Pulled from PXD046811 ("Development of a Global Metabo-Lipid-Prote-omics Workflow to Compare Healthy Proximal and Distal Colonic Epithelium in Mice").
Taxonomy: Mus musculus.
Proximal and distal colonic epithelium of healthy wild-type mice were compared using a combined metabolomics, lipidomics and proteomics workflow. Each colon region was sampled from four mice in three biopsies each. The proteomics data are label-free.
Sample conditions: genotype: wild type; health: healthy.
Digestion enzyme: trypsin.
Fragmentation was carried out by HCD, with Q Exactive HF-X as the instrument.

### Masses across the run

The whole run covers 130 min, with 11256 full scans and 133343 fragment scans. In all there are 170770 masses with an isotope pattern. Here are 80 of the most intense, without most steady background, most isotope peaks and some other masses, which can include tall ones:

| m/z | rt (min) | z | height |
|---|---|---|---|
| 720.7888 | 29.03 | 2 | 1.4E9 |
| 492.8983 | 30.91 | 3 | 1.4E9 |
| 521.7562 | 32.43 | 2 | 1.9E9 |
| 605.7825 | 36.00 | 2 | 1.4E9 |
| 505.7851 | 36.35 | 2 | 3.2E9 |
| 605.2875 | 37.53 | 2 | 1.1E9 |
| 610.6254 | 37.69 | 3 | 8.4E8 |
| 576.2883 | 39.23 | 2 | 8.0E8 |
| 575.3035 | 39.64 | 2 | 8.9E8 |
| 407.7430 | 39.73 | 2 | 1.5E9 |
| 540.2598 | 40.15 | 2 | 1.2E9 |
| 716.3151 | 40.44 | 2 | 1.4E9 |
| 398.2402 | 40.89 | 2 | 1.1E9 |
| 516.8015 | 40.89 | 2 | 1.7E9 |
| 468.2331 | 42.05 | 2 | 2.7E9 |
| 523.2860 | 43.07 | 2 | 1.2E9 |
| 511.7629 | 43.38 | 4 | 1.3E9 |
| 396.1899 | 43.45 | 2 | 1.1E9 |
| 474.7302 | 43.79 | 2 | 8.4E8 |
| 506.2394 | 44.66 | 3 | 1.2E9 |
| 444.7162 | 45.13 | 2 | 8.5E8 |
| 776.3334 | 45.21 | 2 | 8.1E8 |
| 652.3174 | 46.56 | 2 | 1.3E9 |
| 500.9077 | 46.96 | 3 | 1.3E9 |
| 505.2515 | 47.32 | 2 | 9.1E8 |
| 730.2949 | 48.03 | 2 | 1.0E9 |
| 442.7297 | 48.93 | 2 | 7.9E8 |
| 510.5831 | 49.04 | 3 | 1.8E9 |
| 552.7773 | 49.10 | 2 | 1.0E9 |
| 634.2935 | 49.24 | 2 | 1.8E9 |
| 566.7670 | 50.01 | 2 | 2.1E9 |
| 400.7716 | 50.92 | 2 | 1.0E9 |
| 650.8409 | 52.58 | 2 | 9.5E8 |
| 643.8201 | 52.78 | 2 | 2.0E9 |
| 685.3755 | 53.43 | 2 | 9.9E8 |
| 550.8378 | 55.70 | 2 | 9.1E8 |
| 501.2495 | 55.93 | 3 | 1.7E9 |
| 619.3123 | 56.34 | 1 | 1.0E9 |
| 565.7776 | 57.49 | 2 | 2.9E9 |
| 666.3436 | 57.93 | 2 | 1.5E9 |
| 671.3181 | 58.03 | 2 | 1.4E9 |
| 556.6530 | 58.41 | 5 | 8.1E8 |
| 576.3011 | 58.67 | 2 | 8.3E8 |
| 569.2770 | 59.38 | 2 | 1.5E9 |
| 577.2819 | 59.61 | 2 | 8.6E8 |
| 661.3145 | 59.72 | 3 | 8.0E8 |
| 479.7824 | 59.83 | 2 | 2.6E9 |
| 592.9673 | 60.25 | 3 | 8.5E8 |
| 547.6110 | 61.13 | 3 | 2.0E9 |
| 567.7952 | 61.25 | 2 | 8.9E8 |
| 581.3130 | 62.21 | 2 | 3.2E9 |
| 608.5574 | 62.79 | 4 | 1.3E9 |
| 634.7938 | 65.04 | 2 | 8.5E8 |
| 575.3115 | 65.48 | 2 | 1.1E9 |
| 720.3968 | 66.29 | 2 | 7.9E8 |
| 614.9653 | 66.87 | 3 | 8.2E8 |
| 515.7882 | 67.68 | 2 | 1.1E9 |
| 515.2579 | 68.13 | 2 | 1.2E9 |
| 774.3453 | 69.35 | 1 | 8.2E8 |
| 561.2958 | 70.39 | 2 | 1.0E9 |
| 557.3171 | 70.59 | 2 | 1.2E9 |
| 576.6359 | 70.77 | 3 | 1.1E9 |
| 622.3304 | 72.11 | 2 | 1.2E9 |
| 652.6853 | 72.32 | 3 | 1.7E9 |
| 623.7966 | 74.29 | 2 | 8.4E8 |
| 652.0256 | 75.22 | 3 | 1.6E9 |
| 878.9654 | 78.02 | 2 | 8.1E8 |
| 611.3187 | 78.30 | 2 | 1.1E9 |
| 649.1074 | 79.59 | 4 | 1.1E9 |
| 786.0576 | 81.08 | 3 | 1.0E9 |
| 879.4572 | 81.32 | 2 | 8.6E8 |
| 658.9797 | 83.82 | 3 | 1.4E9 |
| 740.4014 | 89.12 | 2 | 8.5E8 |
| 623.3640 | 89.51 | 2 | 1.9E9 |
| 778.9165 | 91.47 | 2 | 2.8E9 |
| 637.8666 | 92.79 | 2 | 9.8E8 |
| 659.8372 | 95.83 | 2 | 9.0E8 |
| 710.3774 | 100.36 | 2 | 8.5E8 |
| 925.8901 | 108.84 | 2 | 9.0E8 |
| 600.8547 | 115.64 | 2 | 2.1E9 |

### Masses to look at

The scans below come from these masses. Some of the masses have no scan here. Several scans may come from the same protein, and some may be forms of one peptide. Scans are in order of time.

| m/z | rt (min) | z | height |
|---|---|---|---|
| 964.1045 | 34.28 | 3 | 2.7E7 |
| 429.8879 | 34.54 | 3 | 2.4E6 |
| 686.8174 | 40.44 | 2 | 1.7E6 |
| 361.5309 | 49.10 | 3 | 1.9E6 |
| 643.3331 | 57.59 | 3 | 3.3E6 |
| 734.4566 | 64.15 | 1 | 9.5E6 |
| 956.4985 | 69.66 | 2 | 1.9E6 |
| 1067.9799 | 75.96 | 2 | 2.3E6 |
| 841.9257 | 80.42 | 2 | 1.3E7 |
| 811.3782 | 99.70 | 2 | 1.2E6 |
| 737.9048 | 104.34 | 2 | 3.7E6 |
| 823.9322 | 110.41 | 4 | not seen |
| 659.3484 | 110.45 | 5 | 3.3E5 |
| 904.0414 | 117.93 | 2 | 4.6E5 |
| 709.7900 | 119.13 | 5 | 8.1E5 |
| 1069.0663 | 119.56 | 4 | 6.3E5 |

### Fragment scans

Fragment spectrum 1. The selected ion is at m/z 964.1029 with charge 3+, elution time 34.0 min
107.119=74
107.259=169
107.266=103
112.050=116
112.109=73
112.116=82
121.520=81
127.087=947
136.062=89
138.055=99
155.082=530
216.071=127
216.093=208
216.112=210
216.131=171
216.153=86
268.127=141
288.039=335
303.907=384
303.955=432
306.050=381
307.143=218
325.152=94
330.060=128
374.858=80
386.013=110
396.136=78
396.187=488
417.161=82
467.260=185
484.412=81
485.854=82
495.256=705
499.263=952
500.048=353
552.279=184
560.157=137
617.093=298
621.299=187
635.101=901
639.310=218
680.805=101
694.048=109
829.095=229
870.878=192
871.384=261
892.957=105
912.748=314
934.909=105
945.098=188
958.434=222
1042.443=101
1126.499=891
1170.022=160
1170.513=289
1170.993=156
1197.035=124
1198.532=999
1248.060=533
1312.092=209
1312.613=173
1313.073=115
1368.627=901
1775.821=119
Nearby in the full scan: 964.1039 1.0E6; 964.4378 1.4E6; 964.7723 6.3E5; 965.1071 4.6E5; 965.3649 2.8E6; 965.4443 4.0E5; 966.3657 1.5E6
Call: GPP(+15.99)GAVGSP(+15.99)GVNGAP(+15.99)GEAGRDGNP(+15.99)GSDGPP(+15.99)GR (35%) or something else (65%)
Fragment matches: 127.09 -> a2; 155.08 -> b2; 268.13 -> b3; 307.14 -> b4-H2O; 325.15 -> b4; 396.19 -> b5; 467.26 -> a6; 495.26 -> b6; 499.26 -> y5; 552.28 -> b7; 621.30 -> b8-H2O; 639.31 -> b8; 870.88 -> y18²⁺; 871.38 -> y9; 912.75 -> y30³⁺; 934.91 -> y20²⁺; 945.10 -> y31³⁺; 958.43 -> prec-NH3³⁺; 1042.44 -> y11; 1126.50 -> y24²⁺; 1170.02 -> y25²⁺; 1198.53 -> y26²⁺; 1248.06 -> y27²⁺; 1312.09 -> y29²⁺; 1368.63 -> y30²⁺

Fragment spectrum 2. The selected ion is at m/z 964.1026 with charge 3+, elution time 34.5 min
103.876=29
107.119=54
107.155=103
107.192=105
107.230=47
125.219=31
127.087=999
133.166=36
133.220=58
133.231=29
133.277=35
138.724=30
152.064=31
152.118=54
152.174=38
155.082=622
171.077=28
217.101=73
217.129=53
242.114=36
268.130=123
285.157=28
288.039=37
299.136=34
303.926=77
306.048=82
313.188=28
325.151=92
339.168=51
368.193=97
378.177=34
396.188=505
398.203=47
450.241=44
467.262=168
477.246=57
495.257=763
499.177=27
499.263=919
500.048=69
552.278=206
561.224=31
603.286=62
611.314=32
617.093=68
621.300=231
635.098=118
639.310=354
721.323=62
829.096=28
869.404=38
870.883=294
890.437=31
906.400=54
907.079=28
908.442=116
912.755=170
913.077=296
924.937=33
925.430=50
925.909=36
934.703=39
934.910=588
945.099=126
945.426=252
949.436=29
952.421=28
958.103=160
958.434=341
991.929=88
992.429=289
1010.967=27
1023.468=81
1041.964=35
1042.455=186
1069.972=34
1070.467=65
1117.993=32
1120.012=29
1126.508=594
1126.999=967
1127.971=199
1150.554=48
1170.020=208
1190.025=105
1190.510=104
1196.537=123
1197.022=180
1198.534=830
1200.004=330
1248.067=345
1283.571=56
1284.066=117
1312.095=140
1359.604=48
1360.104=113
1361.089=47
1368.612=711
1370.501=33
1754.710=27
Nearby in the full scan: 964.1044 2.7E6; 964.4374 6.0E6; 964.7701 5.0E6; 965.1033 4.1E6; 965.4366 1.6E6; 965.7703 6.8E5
Call: GPP(+15.99)GAVGSP(+15.99)GVNGAP(+15.99)GEAGRDGNP(+15.99)GSDGPP(+15.99)GR (35%) or something else (65%)
Fragment matches: 127.09 -> a2; 155.08 -> b2; 171.08 -> internal P(+15.99)G; 242.11 -> internal P(+15.99)GA; 268.13 -> b3; 285.16 -> internal GAVG; 299.14 -> y6-NH3²⁺; 325.15 -> b4; 339.17 -> internal PP(+15.99)GA; 368.19 -> a5; 378.18 -> b5-H2O; 396.19 -> b5; 398.20 -> internal P(+15.99)GAVG; 467.26 -> a6; 477.25 -> b6-H2O; 495.26 -> b6; 499.26 -> y5; 552.28 -> b7; 611.31 -> a8; 621.30 -> b8-H2O; 639.31 -> b8; 721.32 -> y15²⁺; 870.88 -> y18²⁺; 890.44 -> b11-H2O; 906.40 -> y19²⁺; 908.44 -> b11; 924.94 -> b21²⁺; 925.91 -> y20-H2O²⁺; 934.91 -> y20²⁺; 945.10 -> y31³⁺; 945.43 -> y31³⁺ M+1; 958.10 -> prec-H2O³⁺; 958.43 -> prec-NH3³⁺; 991.93 -> y21²⁺; 1042.46 -> y11; 1069.97 -> y23²⁺; 1070.47 -> y23²⁺ M+1; 1117.99 -> y24-NH3²⁺; 1126.51 -> y24²⁺; 1150.55 -> b14; 1170.02 -> y25²⁺; 1190.03 -> y26-NH3²⁺; 1196.54 -> b27²⁺; 1198.53 -> y26²⁺; 1248.07 -> y27²⁺; 1283.57 -> y28²⁺; 1284.07 -> y28²⁺ M+1; 1312.10 -> y29²⁺; 1359.60 -> y30-H2O²⁺; 1360.10 -> y30-NH3²⁺; 1368.61 -> y30²⁺

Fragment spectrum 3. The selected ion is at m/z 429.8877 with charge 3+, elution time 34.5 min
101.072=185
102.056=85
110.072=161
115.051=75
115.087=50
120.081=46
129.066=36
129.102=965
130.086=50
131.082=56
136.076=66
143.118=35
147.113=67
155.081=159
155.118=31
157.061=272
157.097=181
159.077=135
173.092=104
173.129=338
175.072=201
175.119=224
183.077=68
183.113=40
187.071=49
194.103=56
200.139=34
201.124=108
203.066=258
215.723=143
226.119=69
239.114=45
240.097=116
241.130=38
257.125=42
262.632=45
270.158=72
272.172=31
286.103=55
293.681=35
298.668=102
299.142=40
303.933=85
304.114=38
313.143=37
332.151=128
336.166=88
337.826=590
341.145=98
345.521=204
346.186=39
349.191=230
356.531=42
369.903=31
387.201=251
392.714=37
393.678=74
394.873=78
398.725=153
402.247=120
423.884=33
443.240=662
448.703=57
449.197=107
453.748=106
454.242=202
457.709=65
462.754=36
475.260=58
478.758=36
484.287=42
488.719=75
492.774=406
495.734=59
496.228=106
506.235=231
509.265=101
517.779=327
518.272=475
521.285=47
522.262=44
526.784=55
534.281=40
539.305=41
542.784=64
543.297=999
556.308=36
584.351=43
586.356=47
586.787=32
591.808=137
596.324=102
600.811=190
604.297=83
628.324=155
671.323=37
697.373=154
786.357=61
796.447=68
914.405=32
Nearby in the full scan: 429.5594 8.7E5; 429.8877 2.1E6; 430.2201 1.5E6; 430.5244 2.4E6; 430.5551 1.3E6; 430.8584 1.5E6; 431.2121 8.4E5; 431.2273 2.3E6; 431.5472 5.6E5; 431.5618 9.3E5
Call: SDTVTRPGPAMR (99%)
Fragment matches: 175.07 -> a2; 175.12 -> y1; 203.07 -> b2; 226.12 -> internal GPA; 286.10 -> b3-H2O; 304.11 -> b3; 392.71 -> y7²⁺; 423.88 -> prec-H2O³⁺; 443.24 -> y8²⁺; 492.77 -> y9²⁺; 543.30 -> y10²⁺; 591.81 -> y11-H2O²⁺; 600.81 -> y11²⁺; 628.32 -> y6

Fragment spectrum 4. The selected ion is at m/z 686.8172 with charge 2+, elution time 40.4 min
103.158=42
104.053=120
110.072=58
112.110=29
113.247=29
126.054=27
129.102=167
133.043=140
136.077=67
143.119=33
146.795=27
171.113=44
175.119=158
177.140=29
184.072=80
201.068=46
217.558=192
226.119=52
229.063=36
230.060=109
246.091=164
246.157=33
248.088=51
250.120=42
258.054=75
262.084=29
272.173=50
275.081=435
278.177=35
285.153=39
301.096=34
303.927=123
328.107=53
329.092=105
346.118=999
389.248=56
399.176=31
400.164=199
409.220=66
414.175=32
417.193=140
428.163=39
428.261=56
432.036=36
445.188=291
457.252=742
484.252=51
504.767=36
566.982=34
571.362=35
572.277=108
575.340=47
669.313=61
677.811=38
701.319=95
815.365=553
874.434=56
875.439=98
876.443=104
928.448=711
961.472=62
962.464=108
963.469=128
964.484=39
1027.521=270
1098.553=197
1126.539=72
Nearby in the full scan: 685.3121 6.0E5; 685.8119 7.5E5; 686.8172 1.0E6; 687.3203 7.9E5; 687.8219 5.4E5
Call: C(+57.02)NAVINEDPNAR (99%)
Fragment matches: 133.04 -> a1; 143.12 -> internal AV-CO; 171.11 -> internal AV; 175.12 -> y1; 246.16 -> y2; 258.05 -> b2-NH3; 275.08 -> b2; 285.15 -> internal NAV; 328.11 -> b3-H2O; 329.09 -> b3-NH3; 346.12 -> b3; 399.18 -> y7-H2O²⁺; 417.19 -> a4; 428.16 -> b4-NH3; 445.19 -> b4; 457.25 -> y4; 572.28 -> y5; 677.81 -> prec-H2O²⁺; 701.32 -> y6; 815.37 -> y7; 928.45 -> y8; 1027.52 -> y9; 1098.55 -> y10

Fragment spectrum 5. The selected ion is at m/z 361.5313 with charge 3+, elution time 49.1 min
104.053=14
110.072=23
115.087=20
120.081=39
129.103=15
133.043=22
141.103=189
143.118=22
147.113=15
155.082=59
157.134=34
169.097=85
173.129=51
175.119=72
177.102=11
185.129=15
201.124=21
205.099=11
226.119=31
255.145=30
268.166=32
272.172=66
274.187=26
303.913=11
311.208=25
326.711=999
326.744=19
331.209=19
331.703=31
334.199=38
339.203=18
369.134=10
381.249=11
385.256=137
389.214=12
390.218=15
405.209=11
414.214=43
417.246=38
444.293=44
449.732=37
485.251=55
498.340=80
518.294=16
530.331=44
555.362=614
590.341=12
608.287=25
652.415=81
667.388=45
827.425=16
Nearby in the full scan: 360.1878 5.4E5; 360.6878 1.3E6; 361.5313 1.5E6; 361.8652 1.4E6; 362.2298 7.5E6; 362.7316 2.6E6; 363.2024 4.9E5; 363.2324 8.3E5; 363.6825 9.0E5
Call: LAAC(+57.02)HILER (90%)
Fragment matches: 110.07 -> immonium H; 133.04 -> immonium C(cam); 157.13 -> a2; 175.12 -> y1; 185.13 -> b2; 334.20 -> y5²⁺; 390.22 -> b7²⁺; 405.21 -> y6-H2O²⁺; 414.21 -> y6²⁺; 417.25 -> y3; 449.73 -> y7²⁺; 485.25 -> y8²⁺; 530.33 -> y4; 667.39 -> y5; 827.43 -> y6

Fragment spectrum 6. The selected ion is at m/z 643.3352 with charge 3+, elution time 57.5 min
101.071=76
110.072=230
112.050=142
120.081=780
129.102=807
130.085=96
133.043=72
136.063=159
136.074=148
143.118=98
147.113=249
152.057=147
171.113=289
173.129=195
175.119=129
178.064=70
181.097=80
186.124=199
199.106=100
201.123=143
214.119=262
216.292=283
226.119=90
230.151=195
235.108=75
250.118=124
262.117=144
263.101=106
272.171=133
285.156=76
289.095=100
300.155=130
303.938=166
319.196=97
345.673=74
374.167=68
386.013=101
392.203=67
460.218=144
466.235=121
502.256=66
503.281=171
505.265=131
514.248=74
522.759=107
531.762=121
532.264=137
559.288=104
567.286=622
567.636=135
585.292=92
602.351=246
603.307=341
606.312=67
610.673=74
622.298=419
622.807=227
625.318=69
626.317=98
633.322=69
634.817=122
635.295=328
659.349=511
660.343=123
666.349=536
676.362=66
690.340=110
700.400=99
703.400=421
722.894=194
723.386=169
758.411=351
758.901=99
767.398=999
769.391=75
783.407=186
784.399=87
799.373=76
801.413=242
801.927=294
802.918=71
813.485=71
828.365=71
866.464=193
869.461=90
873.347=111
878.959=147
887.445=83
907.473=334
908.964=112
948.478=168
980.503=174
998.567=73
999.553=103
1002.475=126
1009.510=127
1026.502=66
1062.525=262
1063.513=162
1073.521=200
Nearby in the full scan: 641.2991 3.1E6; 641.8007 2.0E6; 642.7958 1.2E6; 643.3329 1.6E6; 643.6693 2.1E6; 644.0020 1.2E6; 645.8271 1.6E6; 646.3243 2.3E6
Call: TKSTGGAPTFNVTVTM(+15.99)TAK (99%)
Fragment matches: 120.08 -> immonium F; 129.10 -> y1-H2O; 130.09 -> y1-NH3; 147.11 -> y1; 201.12 -> y2-NH3; 226.12 -> internal GAP; 230.15 -> b2; 300.16 -> b3-NH3; 319.20 -> y3; 392.20 -> b9-H2O²⁺; 460.22 -> internal PTFN; 466.24 -> y4; 503.28 -> y5-CH4SO; 522.76 -> b11-H2O²⁺; 531.76 -> b11²⁺; 532.26 -> b6; 559.29 -> internal PTFNV; 567.29 -> y5; 585.29 -> b7-H2O; 602.35 -> y6-CH4SO; 603.31 -> b7; 606.31 -> y11-NH3²⁺; 622.81 -> b13-H2O²⁺; 666.35 -> y6; 690.34 -> y13-NH3²⁺; 703.40 -> y7-CH4SO; 767.40 -> y7; 783.41 -> b9-H2O; 784.40 -> b9-NH3; 801.41 -> b9; 866.46 -> y8; 948.48 -> b10; 980.50 -> y9; 1062.53 -> b11

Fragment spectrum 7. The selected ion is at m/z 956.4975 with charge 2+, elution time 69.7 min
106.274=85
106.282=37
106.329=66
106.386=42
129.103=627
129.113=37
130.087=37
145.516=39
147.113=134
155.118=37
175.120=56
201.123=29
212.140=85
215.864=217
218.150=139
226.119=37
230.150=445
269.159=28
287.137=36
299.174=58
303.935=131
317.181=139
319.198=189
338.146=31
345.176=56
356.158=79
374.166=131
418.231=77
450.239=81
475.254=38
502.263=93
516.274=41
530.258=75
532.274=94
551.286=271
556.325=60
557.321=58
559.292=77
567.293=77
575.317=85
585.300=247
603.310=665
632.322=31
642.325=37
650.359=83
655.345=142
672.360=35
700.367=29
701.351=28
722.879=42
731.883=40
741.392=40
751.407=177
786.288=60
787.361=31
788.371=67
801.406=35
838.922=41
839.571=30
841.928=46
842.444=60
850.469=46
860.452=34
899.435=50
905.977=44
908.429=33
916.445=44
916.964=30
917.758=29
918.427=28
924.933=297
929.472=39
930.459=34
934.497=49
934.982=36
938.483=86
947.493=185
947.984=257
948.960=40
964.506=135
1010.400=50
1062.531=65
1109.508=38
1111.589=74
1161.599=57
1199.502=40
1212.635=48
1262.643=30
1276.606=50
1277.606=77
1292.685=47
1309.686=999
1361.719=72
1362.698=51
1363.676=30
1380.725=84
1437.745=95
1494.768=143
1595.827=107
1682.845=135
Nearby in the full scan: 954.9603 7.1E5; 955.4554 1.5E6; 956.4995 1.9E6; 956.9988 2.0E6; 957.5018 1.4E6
Relative to scan 6, this peptide measures about 16.00 Da lighter. Recurring here: scan 6's b2, b6, b7, b9, b11, y1 and y3. Moved by the same mass: that scan's y4 to 450.24, y5 to 551.29, y6 to 650.36, y7 to 751.41, y8 to 850.47.
Call: TKSTGGAPTFNVTVTMTAK (99%)
Fragment matches: 129.10 -> y1-H2O; 130.09 -> y1-NH3; 147.11 -> y1; 201.12 -> y2-NH3; 212.14 -> b2-H2O; 218.15 -> y2; 226.12 -> internal GAP; 230.15 -> b2; 287.14 -> internal TGGA; 299.17 -> b3-H2O; 317.18 -> b3; 319.20 -> y3; 418.23 -> b4; 450.24 -> y4; 475.25 -> b5; 532.27 -> b6; 551.29 -> y5; 559.29 -> internal PTFNV; 575.32 -> a7; 585.30 -> b7-H2O; 603.31 -> b7; 650.36 -> y6; 655.35 -> y12²⁺; 672.36 -> b14-H2O²⁺; 700.37 -> b8; 722.88 -> b15-H2O²⁺; 731.88 -> b15²⁺; 751.41 -> y7; 801.41 -> b9; 838.92 -> b17-H2O²⁺; 841.93 -> y17²⁺; 850.47 -> y8; 905.98 -> y18²⁺; 930.46 -> b10-H2O; 947.49 -> prec-H2O²⁺; 947.98 -> prec-NH3²⁺; 964.51 -> y9; 1062.53 -> b11; 1111.59 -> y10; 1161.60 -> b12; 1212.64 -> y11; 1262.64 -> b13; 1309.69 -> y12; 1361.72 -> b14; 1362.70 -> y13-H2O; 1363.68 -> y13-NH3; 1380.73 -> y13; 1437.75 -> y14; 1494.77 -> y15; 1595.83 -> y16; 1682.85 -> y17

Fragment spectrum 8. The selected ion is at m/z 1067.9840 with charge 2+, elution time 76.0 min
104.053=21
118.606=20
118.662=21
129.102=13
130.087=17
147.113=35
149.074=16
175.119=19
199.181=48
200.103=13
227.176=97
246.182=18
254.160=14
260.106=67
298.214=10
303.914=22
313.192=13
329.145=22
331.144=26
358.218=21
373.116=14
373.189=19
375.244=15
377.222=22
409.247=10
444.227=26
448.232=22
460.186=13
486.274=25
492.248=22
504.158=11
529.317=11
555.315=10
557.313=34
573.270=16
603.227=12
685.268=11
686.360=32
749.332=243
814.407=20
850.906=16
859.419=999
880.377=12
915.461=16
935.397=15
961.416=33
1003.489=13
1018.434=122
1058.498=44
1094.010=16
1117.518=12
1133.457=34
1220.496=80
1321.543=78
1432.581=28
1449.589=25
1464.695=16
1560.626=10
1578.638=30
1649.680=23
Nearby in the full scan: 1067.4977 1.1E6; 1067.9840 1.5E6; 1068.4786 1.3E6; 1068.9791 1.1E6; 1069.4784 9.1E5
Call: LLMQAEQTSDGPDPC(+57.02)DMVK (90%)
Fragment matches: 104.05 -> immonium M; 129.10 -> y1-H2O; 130.09 -> y1-NH3; 147.11 -> y1; 199.18 -> a2; 200.10 -> internal QA; 227.18 -> b2; 246.18 -> y2; 260.11 -> internal MQ; 329.15 -> internal QAE; 331.14 -> internal MQA; 358.22 -> b3; 373.12 -> internal DPC(+57.02); 373.19 -> internal LMQ; 377.22 -> y3; 444.23 -> internal LMQA; 460.19 -> internal MQAE; 486.27 -> b4; 492.25 -> y4; 504.16 -> internal PC(+57.02)DM; 529.32 -> a5; 557.31 -> b5; 603.23 -> internal PC(+57.02)DMV; 686.36 -> b6; 749.33 -> y6; 814.41 -> b7; 880.38 -> y16-H2O²⁺; 915.46 -> b8; 961.42 -> y8; 1018.43 -> y9; 1117.52 -> b10; 1133.46 -> y10; 1220.50 -> y11; 1321.54 -> y12; 1432.58 -> y13-NH3; 1449.59 -> y13; 1560.63 -> y14-H2O; 1578.64 -> y14; 1649.68 -> y15

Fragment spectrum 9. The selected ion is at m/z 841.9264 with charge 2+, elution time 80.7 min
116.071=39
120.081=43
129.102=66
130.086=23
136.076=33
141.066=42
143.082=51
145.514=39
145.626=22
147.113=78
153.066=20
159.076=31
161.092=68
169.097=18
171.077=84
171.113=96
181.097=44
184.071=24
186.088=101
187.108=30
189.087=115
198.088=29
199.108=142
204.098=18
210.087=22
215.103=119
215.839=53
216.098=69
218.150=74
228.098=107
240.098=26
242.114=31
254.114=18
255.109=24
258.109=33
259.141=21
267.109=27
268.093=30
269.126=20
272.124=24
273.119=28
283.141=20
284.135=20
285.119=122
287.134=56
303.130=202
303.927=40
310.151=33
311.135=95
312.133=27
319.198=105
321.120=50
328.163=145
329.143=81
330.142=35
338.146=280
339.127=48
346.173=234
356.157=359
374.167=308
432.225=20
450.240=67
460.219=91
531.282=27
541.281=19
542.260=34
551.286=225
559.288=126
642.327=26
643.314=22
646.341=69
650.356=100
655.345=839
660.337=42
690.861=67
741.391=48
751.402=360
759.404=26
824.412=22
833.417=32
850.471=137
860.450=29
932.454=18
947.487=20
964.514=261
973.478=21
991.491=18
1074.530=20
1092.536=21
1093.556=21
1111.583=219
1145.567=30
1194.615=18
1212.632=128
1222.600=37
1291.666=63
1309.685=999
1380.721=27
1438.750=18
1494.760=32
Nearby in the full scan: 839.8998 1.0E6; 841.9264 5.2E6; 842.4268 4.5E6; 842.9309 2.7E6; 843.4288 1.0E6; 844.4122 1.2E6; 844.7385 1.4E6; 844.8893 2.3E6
Against scan 7, this peptide measures about 229.14 Da lighter. The peaks in common include scan 7's y8, y9, y10, y11, y12, y12²⁺, y13 and y15. Moved by the same mass: scan 7's b4 to 189.09 (b2 here), b6 to 303.13 (b4 here), b7 to 374.17 (b5 here), b12 to 932.45 (b10 here).
Call: STGGAPTFNVTVTMTAK (99%)
Fragment matches: 120.08 -> immonium F; 129.10 -> y1-H2O; 130.09 -> y1-NH3; 141.07 -> internal TG-H2O; 147.11 -> y1; 159.08 -> internal TG; 161.09 -> a2; 169.10 -> internal AP; 171.08 -> b2-H2O; 171.11 -> internal PT-CO; 181.10 -> internal PT-H2O; 186.09 -> internal GGA; 189.09 -> b2; 198.09 -> internal TGG-H2O; 199.11 -> internal PT; 216.10 -> internal TGG; 218.15 -> y2; 228.10 -> b3-H2O; 283.14 -> internal GGAP; 285.12 -> b4-H2O; 287.13 -> internal TGGA; 303.13 -> b4; 319.20 -> y3; 346.17 -> a5; 356.16 -> b5-H2O; 374.17 -> b5; 432.23 -> y4-H2O; 450.24 -> y4; 460.22 -> internal PTFN; 551.29 -> y5; 559.29 -> internal PTFNV; 646.34 -> y12-H2O²⁺; 650.36 -> y6; 655.35 -> y12²⁺; 660.34 -> internal PTFNVT; 690.86 -> y13²⁺; 751.40 -> y7; 833.42 -> prec-NH3²⁺; 850.47 -> y8; 932.45 -> b10; 947.49 -> y9-NH3; 964.51 -> y9; 1111.58 -> y10; 1194.62 -> y11-H2O; 1212.63 -> y11; 1291.67 -> y12-H2O; 1309.69 -> y12; 1380.72 -> y13; 1494.76 -> y15

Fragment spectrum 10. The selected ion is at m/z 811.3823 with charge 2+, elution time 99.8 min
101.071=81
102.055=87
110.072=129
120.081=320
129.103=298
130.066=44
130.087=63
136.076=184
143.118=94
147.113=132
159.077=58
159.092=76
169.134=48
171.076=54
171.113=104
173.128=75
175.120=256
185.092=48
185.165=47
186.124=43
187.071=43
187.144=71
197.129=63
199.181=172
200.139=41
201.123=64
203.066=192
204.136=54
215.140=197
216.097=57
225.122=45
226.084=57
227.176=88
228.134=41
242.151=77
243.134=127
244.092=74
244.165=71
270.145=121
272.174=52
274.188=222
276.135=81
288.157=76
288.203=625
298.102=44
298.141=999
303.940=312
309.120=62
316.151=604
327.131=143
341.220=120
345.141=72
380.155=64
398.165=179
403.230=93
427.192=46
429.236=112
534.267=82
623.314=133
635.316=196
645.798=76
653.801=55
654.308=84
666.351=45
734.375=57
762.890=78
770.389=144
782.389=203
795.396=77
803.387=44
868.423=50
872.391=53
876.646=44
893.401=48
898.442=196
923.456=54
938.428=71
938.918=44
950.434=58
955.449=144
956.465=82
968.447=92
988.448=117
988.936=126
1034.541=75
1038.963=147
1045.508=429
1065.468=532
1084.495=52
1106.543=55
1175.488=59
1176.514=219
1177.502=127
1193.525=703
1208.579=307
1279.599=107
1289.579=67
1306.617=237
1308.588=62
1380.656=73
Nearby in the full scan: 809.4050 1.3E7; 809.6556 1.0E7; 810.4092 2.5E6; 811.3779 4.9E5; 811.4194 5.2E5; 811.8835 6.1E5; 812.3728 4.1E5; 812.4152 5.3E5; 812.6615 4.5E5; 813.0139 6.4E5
Call: DSLLQD(-18.01)GEFTMDLR (75%) or DSLLQDGE(-18.01)FTMDLR (15%)
Too few site-determining ions to place the modification firmly.
Fragment matches (best match): 101.07 -> immonium Q; 102.06 -> immonium E; 120.08 -> immonium F; 159.08 -> internal GE-CO; 173.13 -> internal SL-CO; 175.12 -> y1; 187.07 -> internal GE; 199.18 -> internal LL-CO; 201.12 -> internal SL; 203.07 -> b2; 226.08 -> internal QD(-18.01); 227.18 -> internal LL; 242.15 -> internal LQ; 288.16 -> a3; 288.20 -> y2; 298.14 -> b3-H2O; 316.15 -> b3; 403.23 -> y3; 429.24 -> b4; 534.27 -> y4; 635.32 -> y5; 653.80 -> y11²⁺; 654.31 -> b6; 782.39 -> y6; 950.43 -> y8-H2O; 968.45 -> y8; 1065.47 -> y9; 1176.51 -> y10-NH3; 1193.53 -> y10; 1289.58 -> y11-NH3; 1306.62 -> y11

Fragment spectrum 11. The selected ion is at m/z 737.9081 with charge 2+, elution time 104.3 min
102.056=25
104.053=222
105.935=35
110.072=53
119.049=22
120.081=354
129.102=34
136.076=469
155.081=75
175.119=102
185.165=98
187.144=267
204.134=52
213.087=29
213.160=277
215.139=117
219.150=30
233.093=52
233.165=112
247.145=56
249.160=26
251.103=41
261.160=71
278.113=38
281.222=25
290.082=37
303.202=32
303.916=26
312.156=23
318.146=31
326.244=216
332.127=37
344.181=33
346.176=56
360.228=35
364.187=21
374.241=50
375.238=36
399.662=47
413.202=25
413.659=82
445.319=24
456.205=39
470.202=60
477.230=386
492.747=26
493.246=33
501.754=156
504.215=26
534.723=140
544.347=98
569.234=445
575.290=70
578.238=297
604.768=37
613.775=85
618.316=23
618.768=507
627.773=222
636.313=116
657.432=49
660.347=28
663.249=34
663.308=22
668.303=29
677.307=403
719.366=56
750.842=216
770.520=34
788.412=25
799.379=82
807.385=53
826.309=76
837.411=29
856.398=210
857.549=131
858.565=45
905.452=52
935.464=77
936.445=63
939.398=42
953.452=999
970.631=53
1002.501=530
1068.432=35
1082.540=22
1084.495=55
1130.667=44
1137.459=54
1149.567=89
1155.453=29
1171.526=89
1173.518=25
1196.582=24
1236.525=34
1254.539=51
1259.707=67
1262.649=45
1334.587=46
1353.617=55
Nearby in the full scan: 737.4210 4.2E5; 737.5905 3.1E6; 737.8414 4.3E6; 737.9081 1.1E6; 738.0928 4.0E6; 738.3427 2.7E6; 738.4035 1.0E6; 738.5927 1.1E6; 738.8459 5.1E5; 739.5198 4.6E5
Call: VLLFPWTEQSVR (99%)
Fragment matches: 102.06 -> immonium E; 120.08 -> immonium F; 175.12 -> y1; 185.17 -> a2; 213.16 -> b2; 326.24 -> b3; 374.24 -> internal LLF; 492.75 -> y8-H2O²⁺; 493.25 -> y8-NH3²⁺; 501.75 -> y8²⁺; 575.29 -> y9²⁺; 618.32 -> y5; 719.37 -> y6; 905.45 -> y7; 1002.50 -> y8; 1149.57 -> y9; 1262.65 -> y10
Further peaks fit a co-eluting peptide: HSHEGDYLESVVFIYSMPGYTC(+57.02)SIR/4 at m/z 737.59, with 375.24 -> y3; 636.31 -> y5; 663.25 -> b6; 799.38 -> y6; 826.31 -> b7; 856.40 -> y7; 939.40 -> b8; 953.45 -> y8; 1068.43 -> b9; 1084.50 -> y9; 1171.53 -> y10; 1254.54 -> b11; 1334.59 -> y11

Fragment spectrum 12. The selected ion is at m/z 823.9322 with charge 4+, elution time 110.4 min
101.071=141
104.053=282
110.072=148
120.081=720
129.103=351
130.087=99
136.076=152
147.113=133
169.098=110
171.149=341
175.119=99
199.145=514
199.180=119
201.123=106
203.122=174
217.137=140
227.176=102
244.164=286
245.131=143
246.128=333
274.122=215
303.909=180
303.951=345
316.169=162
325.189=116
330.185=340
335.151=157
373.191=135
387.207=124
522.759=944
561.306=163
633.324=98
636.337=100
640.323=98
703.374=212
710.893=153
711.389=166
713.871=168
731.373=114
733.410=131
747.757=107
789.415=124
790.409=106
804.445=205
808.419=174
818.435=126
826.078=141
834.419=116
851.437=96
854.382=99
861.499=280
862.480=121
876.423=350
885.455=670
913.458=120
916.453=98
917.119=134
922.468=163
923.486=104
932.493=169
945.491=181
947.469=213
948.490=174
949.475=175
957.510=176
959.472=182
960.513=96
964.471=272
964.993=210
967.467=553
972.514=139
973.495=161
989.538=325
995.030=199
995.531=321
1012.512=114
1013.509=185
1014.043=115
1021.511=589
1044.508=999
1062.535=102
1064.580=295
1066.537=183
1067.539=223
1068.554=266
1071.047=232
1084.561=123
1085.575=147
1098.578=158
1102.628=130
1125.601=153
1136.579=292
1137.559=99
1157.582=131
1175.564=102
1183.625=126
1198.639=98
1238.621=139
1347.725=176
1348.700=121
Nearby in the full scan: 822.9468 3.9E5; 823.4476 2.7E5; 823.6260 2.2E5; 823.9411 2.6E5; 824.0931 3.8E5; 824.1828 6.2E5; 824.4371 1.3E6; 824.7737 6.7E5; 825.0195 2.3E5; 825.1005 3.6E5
Call: TYGFHFTIPALVVEKDAVFIPAGWDNEKK (90%)
Fragment matches: 110.07 -> immonium H; 120.08 -> immonium F; 129.10 -> y1-H2O; 130.09 -> y1-NH3; 136.08 -> immonium Y; 147.11 -> y1; 522.76 -> y9²⁺; 633.32 -> y5; 854.38 -> b7; 876.42 -> y7; 945.49 -> b17²⁺; 947.47 -> y8; 964.99 -> y17-NH3²⁺; 967.47 -> b8; 973.50 -> y17²⁺; 995.03 -> b18²⁺; 995.53 -> b18²⁺ M+1; 1014.04 -> y18-H2O²⁺; 1044.51 -> y9; 1068.55 -> b19²⁺; 1157.58 -> y10; 1347.73 -> b12
Further peaks fit a co-eluting peptide: MLAAPINPSDINMIQGNYGLLPK/3 at m/z 824.10, with 244.16 -> y2; 245.13 -> b2; 316.17 -> b3; 387.21 -> b4; 711.39 -> b7; 989.54 -> y9; 1102.63 -> y10

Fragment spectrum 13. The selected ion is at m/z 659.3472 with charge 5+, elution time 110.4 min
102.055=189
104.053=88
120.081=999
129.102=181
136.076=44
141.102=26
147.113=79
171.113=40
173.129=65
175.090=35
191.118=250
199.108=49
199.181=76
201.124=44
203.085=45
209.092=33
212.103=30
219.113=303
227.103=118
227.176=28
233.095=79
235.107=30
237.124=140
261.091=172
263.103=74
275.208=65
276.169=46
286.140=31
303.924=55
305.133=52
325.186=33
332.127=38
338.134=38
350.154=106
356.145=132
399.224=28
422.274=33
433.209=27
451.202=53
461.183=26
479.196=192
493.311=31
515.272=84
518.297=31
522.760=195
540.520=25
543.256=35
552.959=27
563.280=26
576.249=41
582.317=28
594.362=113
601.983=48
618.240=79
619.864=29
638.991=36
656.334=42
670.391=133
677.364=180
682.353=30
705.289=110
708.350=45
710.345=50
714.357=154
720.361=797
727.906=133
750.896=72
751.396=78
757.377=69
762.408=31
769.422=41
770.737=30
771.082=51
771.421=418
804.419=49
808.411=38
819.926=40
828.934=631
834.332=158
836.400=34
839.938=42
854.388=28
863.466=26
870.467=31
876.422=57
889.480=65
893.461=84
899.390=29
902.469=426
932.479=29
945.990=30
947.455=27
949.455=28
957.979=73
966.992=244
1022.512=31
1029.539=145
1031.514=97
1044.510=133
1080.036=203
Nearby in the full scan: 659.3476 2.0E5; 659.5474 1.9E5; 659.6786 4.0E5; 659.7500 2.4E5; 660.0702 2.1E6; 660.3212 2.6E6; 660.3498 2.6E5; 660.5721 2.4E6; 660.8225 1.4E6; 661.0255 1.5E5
Same neutral mass as scan 12, at another charge and at about the same time. The peaks in common include that scan's b7, y1, y7, y8, y9 and y9²⁺.
Call: TYGFHFTIPALVVEKDAVFIPAGWDNEKK (90%)
Fragment matches: 102.06 -> immonium E; 120.08 -> immonium F; 129.10 -> y1-H2O; 136.08 -> immonium Y; 147.11 -> y1; 237.12 -> a2; 275.21 -> y2; 451.20 -> b4-H2O; 518.30 -> y4; 522.76 -> y9²⁺; 854.39 -> b7; 876.42 -> y7; 947.46 -> y8; 949.46 -> b8-H2O; 1044.51 -> y9

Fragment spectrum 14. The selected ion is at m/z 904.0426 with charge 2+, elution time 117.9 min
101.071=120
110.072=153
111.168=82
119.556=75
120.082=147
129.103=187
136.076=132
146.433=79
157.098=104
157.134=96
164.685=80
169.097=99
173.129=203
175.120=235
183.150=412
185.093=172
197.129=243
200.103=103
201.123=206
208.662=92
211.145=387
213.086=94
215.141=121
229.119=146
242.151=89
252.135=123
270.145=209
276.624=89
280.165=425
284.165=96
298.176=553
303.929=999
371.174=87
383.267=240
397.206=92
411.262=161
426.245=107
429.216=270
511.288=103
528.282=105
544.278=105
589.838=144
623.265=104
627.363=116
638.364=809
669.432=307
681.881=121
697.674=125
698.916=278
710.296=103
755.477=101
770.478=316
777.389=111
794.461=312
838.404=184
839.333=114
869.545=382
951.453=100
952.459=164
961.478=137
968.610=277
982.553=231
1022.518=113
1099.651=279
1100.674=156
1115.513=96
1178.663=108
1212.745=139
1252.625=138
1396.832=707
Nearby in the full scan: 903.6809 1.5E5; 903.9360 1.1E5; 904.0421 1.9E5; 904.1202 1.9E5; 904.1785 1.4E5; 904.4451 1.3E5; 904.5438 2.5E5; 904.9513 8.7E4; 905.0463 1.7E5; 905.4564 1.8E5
Call: LSPLPSLMVVTPLAQIK (99%)
Fragment matches: 101.07 -> immonium Q; 129.10 -> y1-H2O; 173.13 -> a2; 201.12 -> b2; 280.17 -> b3-H2O; 298.18 -> b3; 383.27 -> a4; 411.26 -> b4; 429.22 -> internal PSLM; 528.28 -> internal PSLMV; 669.43 -> y6; 698.92 -> y13²⁺; 770.48 -> y7; 869.55 -> y8; 968.61 -> y9; 1099.65 -> y10; 1212.75 -> y11; 1396.83 -> y13

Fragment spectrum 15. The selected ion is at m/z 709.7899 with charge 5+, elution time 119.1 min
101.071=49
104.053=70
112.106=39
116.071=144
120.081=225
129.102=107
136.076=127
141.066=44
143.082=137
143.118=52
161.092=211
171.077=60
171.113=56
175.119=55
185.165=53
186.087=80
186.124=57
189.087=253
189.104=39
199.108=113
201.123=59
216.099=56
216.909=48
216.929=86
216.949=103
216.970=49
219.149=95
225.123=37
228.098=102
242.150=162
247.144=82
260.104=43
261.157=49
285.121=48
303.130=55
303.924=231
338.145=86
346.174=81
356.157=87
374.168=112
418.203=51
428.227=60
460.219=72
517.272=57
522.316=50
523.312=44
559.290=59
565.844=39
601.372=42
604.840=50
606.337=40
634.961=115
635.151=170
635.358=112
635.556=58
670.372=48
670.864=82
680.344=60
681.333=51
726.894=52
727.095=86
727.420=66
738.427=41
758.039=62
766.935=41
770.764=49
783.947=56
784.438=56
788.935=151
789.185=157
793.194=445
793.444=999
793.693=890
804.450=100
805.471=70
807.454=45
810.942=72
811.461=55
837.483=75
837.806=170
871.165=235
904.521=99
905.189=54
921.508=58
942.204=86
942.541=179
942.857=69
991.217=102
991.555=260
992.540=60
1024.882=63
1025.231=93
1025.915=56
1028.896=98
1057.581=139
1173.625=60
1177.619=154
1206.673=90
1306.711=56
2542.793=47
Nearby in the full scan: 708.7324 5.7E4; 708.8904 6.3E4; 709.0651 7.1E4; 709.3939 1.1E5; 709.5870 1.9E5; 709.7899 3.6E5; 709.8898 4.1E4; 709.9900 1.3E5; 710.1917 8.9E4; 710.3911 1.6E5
Call: STGGAPTFNVTVTMTAKTLVLLMGKEGVHGGLINK via the M+2 peak (85%) or something else (15%)
Fragment matches: 104.05 -> immonium M; 120.08 -> immonium F; 129.10 -> y1-H2O; 161.09 -> a2; 171.08 -> b2-H2O; 186.09 -> internal GGA; 189.09 -> b2; 216.10 -> internal TGG; 228.10 -> b3-H2O; 261.16 -> y2; 285.12 -> b4-H2O; 303.13 -> b4; 346.17 -> a5; 356.16 -> b5-H2O; 374.17 -> b5; 460.22 -> internal PTFN; 559.29 -> internal PTFNV; 601.37 -> y6; 604.84 -> y12²⁺; 670.37 -> y13²⁺; 726.89 -> y14²⁺; 727.10 -> y21³⁺; 738.43 -> y7; 770.76 -> y22³⁺; 804.45 -> y23³⁺; 837.48 -> y8; 871.17 -> y25³⁺; 942.20 -> y27³⁺; 942.54 -> y27³⁺ M+1; 991.22 -> y28³⁺; 991.56 -> y28³⁺ M+1

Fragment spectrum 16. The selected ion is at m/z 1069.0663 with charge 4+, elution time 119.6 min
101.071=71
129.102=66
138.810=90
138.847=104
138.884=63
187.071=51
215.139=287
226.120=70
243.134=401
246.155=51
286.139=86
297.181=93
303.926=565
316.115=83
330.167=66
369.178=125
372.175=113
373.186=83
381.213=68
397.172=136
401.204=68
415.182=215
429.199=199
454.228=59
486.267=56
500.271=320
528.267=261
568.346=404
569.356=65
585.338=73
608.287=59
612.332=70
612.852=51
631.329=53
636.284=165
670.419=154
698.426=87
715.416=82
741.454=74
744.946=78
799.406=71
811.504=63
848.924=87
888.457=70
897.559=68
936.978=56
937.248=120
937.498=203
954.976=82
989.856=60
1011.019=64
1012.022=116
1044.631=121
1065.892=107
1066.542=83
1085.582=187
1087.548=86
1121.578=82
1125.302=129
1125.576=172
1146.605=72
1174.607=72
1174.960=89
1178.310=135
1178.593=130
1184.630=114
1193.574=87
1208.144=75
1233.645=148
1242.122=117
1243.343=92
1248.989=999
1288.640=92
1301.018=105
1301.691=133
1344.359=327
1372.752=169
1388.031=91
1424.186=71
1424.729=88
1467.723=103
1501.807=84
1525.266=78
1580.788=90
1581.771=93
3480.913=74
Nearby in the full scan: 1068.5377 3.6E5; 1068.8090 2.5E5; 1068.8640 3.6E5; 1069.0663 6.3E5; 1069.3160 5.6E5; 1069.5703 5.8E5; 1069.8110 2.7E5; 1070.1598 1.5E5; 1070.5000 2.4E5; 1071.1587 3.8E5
Call: unidentified

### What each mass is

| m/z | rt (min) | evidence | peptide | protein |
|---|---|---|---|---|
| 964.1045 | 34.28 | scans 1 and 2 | GPP(+15.99)GAVGSP(+15.99)GVNGAP(+15.99)GEAGRDGNP(+15.99)GSDGPP(+15.99)GR (only a guess) | Col1a2, if the peptide is right |
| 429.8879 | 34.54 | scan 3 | SDTVTRPGPAMR | Tha1 |
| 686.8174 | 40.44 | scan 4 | C(+57.02)NAVINEDPNAR | Kif1c |
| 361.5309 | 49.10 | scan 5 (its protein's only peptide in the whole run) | LAAC(+57.02)HILER | Fam83e (rests on one peptide) |
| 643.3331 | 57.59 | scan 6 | TKSTGGAPTFNVTVTM(+15.99)TAK | Pfn1 |
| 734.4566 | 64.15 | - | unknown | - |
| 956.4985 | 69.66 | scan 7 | TKSTGGAPTFNVTVTMTAK | Pfn1 |
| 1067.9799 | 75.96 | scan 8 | LLMQAEQTSDGPDPC(+57.02)DMVK | Cacna2d1 |
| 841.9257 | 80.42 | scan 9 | STGGAPTFNVTVTMTAK | Pfn1 |
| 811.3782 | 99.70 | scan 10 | DSLLQD(-18.01)GEFTMDLR (site uncertain) | Pfn1 |
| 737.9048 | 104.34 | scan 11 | VLLFPWTEQSVR | Tha1 |
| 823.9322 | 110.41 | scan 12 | TYGFHFTIPALVVEKDAVFIPAGWDNEKK | Dync1li2 |
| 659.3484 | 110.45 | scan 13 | TYGFHFTIPALVVEKDAVFIPAGWDNEKK | Dync1li2 |
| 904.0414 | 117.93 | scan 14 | LSPLPSLMVVTPLAQIK | Bcas3 |
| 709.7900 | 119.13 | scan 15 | STGGAPTFNVTVTMTAKTLVLLMGKEGVHGGLINK via the M+2 peak | Pfn1 |
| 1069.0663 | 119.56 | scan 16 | unknown | - |

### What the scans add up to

- Scans 3 and 11: 2 peptides of L-threonine aldolase (Tha1, Q6XPS7). These scans cover residues 45-56 and 361-372 of its 400 residues.
- Scans 6, 7, 9, 10 and 15: 4 peptides of Profilin-1 (Pfn1, P62962). These scans cover residues 76-126 of its 140 residues.